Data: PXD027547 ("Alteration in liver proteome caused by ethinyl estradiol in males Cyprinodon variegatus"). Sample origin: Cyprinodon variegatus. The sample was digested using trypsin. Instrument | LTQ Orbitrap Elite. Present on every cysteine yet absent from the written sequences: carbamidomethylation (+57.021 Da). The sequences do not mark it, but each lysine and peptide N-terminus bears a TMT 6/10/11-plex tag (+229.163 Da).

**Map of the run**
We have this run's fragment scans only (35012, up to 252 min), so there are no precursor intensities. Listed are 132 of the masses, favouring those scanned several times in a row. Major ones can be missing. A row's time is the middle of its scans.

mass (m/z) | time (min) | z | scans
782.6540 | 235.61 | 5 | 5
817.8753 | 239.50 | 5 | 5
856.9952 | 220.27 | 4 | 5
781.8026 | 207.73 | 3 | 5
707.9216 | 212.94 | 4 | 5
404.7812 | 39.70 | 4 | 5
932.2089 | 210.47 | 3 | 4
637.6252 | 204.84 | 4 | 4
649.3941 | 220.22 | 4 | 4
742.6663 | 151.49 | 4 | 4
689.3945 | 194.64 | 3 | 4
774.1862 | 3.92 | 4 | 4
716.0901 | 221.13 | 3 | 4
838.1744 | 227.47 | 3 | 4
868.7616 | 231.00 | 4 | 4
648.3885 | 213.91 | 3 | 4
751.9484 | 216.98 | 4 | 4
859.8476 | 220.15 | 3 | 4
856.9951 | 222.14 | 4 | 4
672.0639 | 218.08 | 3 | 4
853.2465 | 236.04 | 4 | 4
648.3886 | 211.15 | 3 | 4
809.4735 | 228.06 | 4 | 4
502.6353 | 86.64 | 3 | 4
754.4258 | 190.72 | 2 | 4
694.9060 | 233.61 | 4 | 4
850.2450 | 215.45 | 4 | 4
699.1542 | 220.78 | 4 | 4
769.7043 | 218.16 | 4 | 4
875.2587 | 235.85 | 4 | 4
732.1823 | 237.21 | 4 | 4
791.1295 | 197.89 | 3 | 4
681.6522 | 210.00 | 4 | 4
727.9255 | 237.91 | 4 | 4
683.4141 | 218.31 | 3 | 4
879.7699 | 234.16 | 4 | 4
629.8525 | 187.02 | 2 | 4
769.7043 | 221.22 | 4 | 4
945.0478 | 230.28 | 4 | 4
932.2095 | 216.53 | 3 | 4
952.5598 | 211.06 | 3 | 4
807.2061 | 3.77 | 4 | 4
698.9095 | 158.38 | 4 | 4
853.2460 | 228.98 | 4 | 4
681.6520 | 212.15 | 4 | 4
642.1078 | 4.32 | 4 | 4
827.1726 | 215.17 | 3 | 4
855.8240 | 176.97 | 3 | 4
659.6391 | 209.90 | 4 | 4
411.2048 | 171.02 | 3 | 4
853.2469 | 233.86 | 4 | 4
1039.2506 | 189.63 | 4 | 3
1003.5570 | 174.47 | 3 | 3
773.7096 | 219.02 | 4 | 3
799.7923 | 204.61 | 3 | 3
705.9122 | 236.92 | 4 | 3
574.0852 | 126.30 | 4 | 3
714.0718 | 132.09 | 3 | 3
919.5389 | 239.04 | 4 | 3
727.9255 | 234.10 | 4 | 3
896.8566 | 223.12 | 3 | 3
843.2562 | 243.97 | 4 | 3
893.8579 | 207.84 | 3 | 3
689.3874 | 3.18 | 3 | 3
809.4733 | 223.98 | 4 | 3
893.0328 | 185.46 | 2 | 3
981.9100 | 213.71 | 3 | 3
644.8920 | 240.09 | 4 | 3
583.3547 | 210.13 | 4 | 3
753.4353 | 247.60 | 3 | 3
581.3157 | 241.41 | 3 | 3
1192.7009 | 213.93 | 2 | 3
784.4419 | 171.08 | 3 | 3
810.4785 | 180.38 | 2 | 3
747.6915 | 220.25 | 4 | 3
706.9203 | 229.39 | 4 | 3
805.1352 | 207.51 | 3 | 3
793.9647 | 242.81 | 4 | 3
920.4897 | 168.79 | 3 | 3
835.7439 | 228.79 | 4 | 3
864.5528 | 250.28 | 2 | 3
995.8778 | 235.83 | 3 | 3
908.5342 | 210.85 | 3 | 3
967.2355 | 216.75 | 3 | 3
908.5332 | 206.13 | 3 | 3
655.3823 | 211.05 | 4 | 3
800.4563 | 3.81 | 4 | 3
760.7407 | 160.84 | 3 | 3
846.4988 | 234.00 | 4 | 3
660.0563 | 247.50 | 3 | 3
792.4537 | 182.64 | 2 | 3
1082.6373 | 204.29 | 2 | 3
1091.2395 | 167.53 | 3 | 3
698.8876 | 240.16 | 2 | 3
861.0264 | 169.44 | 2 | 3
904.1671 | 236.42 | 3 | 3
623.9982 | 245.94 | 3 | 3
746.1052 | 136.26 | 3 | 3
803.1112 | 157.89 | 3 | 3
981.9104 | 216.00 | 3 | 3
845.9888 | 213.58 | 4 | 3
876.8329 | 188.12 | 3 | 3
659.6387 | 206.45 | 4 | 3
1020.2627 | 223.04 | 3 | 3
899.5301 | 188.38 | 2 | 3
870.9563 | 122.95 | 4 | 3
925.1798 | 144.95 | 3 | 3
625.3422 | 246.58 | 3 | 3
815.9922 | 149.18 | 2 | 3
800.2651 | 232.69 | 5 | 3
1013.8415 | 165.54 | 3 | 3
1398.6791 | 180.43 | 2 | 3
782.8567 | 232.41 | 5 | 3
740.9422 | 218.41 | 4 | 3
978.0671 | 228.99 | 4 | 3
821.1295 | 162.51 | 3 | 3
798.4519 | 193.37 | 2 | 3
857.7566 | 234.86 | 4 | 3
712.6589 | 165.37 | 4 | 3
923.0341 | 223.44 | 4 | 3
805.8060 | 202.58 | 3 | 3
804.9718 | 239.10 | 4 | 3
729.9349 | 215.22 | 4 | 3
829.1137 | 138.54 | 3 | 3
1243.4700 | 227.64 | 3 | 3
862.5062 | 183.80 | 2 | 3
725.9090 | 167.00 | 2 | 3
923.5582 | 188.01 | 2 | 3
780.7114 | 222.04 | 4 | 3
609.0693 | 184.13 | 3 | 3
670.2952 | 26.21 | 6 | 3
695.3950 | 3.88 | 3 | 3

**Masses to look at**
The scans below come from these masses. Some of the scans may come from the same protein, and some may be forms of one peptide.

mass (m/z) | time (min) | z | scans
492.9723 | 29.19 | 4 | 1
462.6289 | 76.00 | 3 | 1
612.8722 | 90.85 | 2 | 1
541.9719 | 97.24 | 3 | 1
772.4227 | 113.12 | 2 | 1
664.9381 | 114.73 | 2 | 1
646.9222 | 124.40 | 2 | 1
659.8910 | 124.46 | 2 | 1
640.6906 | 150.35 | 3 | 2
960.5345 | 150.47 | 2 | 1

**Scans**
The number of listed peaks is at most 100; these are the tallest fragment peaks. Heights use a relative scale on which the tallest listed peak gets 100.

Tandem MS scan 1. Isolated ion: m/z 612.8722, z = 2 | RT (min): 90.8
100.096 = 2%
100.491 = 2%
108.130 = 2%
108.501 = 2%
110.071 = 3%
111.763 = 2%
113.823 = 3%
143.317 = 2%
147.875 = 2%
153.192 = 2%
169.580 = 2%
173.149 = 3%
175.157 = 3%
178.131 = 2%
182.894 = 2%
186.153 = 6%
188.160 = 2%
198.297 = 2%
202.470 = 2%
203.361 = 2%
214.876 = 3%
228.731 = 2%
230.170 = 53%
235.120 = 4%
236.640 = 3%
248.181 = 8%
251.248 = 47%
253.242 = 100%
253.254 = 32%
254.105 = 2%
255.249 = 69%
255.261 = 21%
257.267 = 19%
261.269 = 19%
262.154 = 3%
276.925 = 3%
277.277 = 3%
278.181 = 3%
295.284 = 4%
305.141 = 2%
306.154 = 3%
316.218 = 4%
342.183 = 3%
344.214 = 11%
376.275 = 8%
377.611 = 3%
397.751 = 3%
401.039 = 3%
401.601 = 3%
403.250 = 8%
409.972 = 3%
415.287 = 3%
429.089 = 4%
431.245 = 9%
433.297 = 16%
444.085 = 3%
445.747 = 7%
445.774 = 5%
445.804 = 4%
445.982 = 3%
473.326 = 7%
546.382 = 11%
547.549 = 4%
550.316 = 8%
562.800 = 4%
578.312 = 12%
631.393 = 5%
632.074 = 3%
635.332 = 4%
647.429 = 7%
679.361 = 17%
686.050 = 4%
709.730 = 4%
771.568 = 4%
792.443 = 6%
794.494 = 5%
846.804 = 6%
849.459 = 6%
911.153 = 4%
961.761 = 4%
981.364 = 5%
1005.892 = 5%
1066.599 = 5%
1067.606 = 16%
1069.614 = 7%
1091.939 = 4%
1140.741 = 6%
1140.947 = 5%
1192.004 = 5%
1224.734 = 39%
Best hit: no confident match

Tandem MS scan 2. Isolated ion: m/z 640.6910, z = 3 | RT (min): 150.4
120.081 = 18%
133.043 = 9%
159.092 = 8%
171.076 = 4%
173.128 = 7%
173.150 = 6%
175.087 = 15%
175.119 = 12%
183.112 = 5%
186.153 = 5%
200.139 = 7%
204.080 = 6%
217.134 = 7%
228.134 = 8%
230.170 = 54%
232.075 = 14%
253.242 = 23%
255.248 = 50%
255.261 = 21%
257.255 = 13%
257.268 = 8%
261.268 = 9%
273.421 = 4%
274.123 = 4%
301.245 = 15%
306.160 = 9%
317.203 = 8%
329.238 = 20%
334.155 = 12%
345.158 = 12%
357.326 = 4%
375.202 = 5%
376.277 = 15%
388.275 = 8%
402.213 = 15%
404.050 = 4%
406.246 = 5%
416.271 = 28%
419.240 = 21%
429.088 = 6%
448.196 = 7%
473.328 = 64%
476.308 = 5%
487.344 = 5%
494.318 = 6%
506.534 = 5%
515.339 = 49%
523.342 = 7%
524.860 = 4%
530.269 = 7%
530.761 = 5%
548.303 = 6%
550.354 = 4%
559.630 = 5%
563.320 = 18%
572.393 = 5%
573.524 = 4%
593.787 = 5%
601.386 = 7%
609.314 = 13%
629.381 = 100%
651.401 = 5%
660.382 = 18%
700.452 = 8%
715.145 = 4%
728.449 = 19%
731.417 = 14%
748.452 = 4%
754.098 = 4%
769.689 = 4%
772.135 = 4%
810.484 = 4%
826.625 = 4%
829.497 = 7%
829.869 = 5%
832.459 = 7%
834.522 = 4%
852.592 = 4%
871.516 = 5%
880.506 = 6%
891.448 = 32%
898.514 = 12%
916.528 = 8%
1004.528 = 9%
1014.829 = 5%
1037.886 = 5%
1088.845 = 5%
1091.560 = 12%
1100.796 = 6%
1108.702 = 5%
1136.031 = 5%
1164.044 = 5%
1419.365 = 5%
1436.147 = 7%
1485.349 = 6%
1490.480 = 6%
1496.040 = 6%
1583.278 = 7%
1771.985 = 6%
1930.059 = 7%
Best hit: SVVNVTSLCALQPFR, probability 0.99
Peak assignments: immonium F 120.081, immonium C(cam) 133.043, y1 175.119, tag ion 230.170, b1 317.203, LCA internal 345.158, a2 388.275, y3-17 402.213, b2 416.271, y3 419.240, a3 487.344, b3 515.339, y4-17 530.269, a4 601.386, b4 629.381, y5 660.382, a5 700.452, b5 728.449, y6 731.417, b6 829.497, y7 891.448, b7-18 898.514, b7 916.528, y8 1004.528, y9 1091.560

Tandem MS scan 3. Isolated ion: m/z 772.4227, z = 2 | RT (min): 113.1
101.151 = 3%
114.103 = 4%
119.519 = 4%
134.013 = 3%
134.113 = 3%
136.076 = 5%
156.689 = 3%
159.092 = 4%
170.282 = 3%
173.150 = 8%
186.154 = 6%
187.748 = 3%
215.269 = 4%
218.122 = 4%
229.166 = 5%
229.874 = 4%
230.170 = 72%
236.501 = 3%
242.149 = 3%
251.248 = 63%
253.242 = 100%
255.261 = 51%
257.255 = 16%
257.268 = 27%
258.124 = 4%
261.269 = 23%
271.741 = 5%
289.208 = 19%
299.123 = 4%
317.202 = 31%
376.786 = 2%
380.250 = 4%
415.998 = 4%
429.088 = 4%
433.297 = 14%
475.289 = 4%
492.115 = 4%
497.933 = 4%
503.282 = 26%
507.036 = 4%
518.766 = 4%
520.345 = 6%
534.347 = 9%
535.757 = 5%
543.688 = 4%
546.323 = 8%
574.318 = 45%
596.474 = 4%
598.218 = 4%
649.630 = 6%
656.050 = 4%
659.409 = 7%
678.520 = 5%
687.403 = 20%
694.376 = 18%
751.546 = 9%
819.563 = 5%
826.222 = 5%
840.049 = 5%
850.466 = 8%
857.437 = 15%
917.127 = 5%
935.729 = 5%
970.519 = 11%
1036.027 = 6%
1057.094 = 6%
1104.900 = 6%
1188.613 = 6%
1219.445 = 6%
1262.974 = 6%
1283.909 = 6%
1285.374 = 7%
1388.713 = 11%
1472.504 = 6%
Best hit: SWALYCTGK, probability 0.99
Peak assignments: immonium Y 136.076, immonium W 159.092, tag ion 230.170, a1 289.208, b1 317.202, y2 433.297, a2 475.289, b2 503.282, y3 534.347, a3 546.323, b3 574.318, a4 659.409, b4 687.403, y4 694.376, b5 850.466, y5 857.437, y6 970.519

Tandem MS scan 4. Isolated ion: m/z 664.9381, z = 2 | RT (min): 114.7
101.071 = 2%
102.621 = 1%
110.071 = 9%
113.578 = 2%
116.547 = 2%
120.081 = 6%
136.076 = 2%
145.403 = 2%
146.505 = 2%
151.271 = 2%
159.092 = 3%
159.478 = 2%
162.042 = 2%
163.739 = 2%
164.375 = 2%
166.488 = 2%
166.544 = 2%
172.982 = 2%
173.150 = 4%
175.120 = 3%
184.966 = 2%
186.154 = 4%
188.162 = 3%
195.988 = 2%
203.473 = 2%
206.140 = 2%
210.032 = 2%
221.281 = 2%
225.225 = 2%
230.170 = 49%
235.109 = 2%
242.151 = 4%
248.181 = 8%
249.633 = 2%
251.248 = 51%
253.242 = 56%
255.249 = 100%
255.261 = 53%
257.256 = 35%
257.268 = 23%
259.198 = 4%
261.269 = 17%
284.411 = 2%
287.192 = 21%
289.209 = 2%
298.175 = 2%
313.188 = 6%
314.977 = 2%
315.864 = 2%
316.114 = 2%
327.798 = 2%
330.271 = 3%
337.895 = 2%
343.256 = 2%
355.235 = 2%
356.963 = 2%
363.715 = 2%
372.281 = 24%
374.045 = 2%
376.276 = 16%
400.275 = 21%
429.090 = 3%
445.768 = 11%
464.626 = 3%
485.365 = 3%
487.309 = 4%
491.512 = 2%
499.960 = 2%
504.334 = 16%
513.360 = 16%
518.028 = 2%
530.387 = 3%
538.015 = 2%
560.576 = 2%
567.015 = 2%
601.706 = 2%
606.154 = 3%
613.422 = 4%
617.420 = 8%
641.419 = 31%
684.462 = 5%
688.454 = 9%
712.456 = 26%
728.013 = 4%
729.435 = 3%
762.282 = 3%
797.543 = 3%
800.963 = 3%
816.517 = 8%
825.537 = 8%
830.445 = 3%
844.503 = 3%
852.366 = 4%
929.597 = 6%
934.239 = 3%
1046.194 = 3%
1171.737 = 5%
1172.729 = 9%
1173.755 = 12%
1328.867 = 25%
Best hit: GILQAIQK, probability 0.99
Peak assignments: immonium Q 101.071, tag ion 230.170, a1 259.198, b1 287.192, LQA internal 313.188, ILQ internal 355.235, a2 372.281, y1 376.276, b2 400.275, a3 485.365, y2-17 487.309, y2 504.334, b3 513.360, a4 613.422, y3 617.420, b4 641.419, a5 684.462, y4 688.454, b5 712.456, a6 797.543, y5 816.517, b6 825.537, y6 929.597, precursor 1328.867

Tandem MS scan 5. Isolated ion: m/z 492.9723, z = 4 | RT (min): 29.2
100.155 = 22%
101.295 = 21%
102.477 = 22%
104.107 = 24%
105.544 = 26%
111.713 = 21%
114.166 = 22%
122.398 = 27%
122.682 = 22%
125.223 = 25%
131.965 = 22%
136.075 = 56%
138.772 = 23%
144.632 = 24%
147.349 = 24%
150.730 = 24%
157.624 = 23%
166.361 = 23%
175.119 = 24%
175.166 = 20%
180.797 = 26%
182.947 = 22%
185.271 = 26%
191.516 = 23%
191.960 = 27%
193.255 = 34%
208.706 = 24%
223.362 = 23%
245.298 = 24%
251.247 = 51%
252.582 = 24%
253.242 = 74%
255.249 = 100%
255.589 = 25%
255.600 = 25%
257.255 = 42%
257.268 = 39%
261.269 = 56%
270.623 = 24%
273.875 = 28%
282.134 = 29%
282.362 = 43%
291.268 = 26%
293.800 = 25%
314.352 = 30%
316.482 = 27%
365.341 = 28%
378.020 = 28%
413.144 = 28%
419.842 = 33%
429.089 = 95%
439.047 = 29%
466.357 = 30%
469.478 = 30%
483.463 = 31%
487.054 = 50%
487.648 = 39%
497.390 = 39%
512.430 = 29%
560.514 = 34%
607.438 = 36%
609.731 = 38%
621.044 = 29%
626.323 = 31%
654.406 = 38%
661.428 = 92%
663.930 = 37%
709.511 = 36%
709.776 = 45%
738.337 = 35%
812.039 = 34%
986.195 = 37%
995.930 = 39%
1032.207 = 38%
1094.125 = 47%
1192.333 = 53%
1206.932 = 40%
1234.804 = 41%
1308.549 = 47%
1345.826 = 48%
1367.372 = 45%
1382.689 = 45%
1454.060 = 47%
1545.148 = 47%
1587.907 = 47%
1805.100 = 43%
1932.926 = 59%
Best hit: no confident match

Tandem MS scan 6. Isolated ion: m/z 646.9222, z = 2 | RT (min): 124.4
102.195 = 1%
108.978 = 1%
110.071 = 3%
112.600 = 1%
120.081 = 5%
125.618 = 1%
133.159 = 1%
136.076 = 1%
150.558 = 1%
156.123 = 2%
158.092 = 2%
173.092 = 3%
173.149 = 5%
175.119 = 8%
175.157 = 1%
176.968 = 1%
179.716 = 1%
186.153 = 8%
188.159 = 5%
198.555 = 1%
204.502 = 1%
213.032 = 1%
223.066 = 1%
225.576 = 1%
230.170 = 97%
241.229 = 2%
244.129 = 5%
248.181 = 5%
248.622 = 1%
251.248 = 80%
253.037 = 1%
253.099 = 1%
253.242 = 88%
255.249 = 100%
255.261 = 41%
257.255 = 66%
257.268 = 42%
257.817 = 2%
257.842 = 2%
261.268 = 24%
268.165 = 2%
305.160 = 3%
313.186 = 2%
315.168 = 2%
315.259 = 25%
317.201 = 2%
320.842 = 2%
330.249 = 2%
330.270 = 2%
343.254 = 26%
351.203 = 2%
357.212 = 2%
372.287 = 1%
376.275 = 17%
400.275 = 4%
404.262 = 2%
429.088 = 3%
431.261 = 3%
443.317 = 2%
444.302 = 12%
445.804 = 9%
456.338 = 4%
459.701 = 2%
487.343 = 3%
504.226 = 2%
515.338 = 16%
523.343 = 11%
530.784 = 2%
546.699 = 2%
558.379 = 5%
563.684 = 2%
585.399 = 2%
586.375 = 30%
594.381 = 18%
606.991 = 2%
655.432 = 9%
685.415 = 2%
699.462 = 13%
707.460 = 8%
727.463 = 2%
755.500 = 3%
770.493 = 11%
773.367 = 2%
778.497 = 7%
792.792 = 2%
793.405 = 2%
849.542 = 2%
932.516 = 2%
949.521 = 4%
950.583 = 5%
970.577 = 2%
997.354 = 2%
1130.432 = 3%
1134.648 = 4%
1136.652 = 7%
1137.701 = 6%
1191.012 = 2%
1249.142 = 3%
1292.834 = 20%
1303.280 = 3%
Best hit: ITAAIAFK, probability 0.99
Peak assignments: immonium F 120.081, tag ion 230.170, TAA internal 244.129, a1 315.259, b1 343.254, TAAI internal 357.212, y1 376.275, b2 444.302, a3 487.343, b3 515.338, y2 523.343, a4 558.379, b4 586.375, y3 594.381, b5 699.462, y4 707.460, b6 770.493, y5 778.497, y6 849.542, y7 950.583, precursor 1292.834

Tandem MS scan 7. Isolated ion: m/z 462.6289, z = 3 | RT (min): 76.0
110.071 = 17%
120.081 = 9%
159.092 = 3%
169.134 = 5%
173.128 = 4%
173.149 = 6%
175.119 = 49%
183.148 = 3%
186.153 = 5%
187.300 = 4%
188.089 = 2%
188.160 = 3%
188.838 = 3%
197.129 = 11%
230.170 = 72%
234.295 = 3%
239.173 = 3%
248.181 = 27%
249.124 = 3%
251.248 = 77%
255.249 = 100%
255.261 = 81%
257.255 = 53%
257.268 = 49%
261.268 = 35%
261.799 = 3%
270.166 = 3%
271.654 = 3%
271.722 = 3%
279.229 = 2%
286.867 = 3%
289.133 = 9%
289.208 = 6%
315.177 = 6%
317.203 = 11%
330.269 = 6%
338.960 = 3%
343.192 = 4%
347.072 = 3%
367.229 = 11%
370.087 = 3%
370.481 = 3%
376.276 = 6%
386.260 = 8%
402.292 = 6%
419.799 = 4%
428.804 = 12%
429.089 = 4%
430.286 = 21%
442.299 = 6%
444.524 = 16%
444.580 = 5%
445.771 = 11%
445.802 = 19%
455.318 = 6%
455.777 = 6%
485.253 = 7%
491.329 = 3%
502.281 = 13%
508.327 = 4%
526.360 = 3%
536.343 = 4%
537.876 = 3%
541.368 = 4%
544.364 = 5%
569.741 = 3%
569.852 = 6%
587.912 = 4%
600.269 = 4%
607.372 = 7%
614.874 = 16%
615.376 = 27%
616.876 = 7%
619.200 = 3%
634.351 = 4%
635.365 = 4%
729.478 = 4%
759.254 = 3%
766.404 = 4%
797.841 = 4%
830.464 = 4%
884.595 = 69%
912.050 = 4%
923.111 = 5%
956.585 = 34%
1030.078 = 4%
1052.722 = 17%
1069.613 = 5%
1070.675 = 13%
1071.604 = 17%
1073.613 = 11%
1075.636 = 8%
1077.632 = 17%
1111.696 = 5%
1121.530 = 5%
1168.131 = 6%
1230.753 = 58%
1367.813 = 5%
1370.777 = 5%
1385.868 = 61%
Best hit: SLPKPVMR, probability 0.90
Peak assignments: y1 175.119, tag ion 230.170, y2-17 289.133, a1 289.208, b1 317.203, a2 402.292, b2 430.286, y4-17 485.253, b5(2+) 491.329, y4 502.281, b4 884.595, y6 956.585, precursor 1385.868

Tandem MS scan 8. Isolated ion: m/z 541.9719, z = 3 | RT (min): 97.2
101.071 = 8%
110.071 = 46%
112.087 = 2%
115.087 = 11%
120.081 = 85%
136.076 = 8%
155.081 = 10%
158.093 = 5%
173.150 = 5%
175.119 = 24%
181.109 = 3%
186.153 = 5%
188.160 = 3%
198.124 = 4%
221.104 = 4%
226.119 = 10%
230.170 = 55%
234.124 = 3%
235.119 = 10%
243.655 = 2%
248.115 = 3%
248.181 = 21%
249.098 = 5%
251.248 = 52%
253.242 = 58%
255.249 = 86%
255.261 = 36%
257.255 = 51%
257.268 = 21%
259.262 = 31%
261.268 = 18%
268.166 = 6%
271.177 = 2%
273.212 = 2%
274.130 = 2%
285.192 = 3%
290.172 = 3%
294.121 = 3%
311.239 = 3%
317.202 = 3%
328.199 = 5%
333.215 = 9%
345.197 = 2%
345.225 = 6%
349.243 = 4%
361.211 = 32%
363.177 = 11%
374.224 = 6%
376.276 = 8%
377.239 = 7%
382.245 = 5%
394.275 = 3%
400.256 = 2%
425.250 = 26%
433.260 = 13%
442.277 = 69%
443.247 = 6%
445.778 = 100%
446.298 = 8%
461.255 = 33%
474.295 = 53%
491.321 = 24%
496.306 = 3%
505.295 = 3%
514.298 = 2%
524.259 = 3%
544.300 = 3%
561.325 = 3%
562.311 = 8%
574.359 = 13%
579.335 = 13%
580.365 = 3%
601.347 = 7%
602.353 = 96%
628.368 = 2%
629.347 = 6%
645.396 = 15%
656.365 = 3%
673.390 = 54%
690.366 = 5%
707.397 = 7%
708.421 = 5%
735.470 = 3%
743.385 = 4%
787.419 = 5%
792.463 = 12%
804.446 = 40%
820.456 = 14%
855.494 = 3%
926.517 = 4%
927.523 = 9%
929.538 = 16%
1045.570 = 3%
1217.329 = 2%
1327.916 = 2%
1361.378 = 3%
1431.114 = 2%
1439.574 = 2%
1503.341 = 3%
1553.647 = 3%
Best hit: MLQAFPQHPGLR, probability 0.99
Peak assignments: immonium Q 101.071, immonium H 110.071, immonium R-17 112.087, immonium F 120.081, PG internal 155.081, y1-17 158.093, y1 175.119, PQ-28 internal 198.124, PQ internal 226.119, tag ion 230.170, HP internal 235.119, PGL internal 268.166, y2-17 271.177, y5(2+) 290.172, y3-17 328.199, a1 333.215, y3 345.225, b1 361.211, PQH internal 363.177, y4-17 425.250, y4 442.277, a2 446.298, b2 474.295, y5-17 562.311, a3 574.359, y5 579.335, b3 602.353, a4 645.396, b4-17 656.365, b4 673.390, y6-17 690.366, y6 707.397, y7-17 787.419, a5 792.463, y7 804.446, b5 820.456, b7 1045.570

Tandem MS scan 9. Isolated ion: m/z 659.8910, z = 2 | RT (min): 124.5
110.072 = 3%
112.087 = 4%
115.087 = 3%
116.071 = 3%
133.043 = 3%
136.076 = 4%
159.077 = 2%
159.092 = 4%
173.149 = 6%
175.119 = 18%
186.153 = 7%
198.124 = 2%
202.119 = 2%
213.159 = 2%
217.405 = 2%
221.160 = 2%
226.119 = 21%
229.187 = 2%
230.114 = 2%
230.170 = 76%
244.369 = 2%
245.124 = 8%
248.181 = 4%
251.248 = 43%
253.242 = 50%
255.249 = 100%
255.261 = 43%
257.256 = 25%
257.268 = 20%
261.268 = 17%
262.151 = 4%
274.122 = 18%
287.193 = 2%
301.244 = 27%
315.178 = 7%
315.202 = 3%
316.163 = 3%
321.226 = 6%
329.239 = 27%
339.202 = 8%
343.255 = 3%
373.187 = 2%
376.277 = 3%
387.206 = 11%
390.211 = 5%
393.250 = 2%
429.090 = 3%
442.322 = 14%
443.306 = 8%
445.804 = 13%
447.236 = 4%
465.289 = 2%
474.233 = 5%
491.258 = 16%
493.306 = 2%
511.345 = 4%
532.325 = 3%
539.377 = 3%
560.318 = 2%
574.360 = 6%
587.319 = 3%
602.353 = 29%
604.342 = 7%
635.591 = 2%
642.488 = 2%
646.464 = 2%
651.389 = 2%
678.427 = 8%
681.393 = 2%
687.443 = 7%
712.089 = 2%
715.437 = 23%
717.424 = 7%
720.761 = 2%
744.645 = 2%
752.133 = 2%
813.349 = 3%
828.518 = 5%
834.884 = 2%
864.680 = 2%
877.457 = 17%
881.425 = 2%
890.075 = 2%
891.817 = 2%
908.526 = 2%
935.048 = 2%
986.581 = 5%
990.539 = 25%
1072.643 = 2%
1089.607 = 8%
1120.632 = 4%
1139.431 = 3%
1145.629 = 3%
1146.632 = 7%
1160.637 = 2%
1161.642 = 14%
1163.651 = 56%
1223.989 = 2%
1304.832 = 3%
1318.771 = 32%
Best hit: VLCIITGASR, probability 0.99
Peak assignments: immonium R-17 112.087, immonium C(cam) 133.043, y1 175.119, TGA internal 230.114, tag ion 230.170, y2-17 245.124, y2 262.151, a1 301.244, y3-18 315.178, y3-17 316.163, b1 329.239, y4-17 373.187, LCI internal 387.206, y4 390.211, b2 442.322, y5-17 474.233, y5 491.258, a3 574.360, y6-17 587.319, b3 602.353, y6 604.342, a4 687.443, b4 715.437, y7 717.424, b5 828.518, y8 877.457, b7 986.581, y9 990.539, precursor 1318.771

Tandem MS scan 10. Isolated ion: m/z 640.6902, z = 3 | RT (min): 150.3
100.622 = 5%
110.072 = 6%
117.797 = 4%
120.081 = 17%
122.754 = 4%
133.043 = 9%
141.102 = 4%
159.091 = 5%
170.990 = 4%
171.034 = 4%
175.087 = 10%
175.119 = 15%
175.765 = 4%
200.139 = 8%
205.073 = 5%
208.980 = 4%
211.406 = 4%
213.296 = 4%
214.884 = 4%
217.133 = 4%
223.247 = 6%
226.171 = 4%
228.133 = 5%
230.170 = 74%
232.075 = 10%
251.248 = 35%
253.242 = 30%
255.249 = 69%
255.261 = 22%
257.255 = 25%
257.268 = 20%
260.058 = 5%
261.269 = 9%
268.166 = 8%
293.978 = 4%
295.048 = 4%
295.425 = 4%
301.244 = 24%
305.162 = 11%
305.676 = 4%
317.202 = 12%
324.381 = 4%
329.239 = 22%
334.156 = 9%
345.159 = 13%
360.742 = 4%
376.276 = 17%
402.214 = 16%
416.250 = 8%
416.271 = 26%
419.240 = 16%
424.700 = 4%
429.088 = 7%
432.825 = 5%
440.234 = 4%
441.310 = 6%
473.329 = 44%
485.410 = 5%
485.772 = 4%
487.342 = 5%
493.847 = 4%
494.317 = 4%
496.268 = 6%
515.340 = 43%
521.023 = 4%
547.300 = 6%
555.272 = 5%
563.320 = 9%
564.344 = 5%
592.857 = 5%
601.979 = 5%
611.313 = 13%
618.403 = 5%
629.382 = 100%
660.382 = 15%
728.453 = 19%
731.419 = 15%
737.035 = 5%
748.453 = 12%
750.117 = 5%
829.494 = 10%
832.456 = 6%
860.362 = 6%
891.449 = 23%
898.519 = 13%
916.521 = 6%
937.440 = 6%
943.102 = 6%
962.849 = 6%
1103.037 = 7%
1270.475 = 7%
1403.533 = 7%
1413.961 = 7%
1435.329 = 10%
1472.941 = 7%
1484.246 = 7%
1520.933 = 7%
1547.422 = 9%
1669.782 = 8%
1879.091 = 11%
Same precursor as scan 2 and at about the same time. Shared peaks include that scan's b5, b6, b7, y1, y3, y5, y6 and y7.
Best hit: SVVNVTSLCALQPFR, probability 0.99
Peak assignments: immonium F 120.081, immonium C(cam) 133.043, y1 175.119, tag ion 230.170, y2-17 305.162, b1 317.202, LCA internal 345.159, y3-17 402.214, b2 416.271, y3 419.240, a3 487.342, b3 515.340, y4 547.300, b4 629.382, y5 660.382, b5 728.453, y6 731.419, b6 829.494, y7 891.449, b7-18 898.519, b7 916.521

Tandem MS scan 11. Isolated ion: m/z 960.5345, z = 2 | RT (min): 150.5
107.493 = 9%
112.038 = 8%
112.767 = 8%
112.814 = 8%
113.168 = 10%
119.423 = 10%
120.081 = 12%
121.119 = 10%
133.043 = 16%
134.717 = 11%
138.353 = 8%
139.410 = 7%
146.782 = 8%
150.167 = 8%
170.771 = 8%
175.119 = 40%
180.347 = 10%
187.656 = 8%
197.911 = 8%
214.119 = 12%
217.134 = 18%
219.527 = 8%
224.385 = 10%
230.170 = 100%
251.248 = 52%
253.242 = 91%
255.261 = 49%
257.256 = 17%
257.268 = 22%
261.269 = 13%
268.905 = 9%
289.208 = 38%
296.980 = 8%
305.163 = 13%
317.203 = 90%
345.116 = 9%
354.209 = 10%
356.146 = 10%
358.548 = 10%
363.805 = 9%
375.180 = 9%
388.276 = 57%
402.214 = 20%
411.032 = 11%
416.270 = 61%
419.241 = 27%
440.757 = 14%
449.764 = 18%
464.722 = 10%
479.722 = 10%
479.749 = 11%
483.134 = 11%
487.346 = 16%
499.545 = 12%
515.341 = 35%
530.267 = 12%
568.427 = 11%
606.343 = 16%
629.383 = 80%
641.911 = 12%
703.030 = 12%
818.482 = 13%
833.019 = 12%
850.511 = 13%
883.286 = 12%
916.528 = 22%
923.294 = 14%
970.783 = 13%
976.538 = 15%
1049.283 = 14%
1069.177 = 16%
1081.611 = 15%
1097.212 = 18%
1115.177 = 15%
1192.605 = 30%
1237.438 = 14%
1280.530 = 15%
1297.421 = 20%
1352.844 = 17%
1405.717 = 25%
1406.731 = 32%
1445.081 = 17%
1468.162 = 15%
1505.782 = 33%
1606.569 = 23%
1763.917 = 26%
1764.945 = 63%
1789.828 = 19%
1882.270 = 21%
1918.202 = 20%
Same neutral mass as scan 2, at another charge and at about the same time. Shared peaks include scan 2's b1, b2, b3, b4, b7, y1 and y3.
Best hit: SVVNVTSLCALQPFR, probability 0.99
Peak assignments: immonium F 120.081, immonium C(cam) 133.043, y1 175.119, tag ion 230.170, a1 289.208, y2-17 305.163, b1 317.203, a2 388.276, y3-17 402.214, b2 416.270, y3 419.241, a3 487.346, b3 515.341, y4-17 530.267, b4 629.383, b7 916.528, y10 1192.605, y12 1405.717, y12 isotope 1406.731

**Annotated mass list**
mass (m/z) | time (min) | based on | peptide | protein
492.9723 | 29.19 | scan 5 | unlabelled | -
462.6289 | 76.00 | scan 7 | SLPKPVMR | Cytochrome c oxidase subunit 6C (A0A3Q2DUV9)
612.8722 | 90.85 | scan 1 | unlabelled | -
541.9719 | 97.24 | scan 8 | MLQAFPQHPGLR | Sepiapterin reductase (A0A3Q2CKN0)
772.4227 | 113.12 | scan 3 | SWALYCTGK | Sepiapterin reductase (A0A3Q2CKN0)
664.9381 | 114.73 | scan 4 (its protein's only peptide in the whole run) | GILQAIQK | Reticulon (A0A3Q2CEX2) (rests on one peptide)
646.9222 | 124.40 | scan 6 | ITAAIAFK | Cytochrome c oxidase subunit 6C (A0A3Q2DUV9)
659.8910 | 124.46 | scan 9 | VLCIITGASR | Sepiapterin reductase (A0A3Q2CKN0)
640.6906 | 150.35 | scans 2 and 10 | SVVNVTSLCALQPFR | Sepiapterin reductase (A0A3Q2CKN0)
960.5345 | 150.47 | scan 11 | SVVNVTSLCALQPFR | Sepiapterin reductase (A0A3Q2CKN0)

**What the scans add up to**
- Scans 2, 3, 8, 9, 10 and 11: 4 peptides of Sepiapterin reductase (A0A3Q2CKN0). These scans cover residues 10-19, 142-153 and 155-178 of its 265 residues.
- Scans 6 and 7: 2 peptides of Cytochrome c oxidase subunit 6C (A0A3Q2DUV9). These scans cover residues 2-9 and 28-35 of its 76 residues.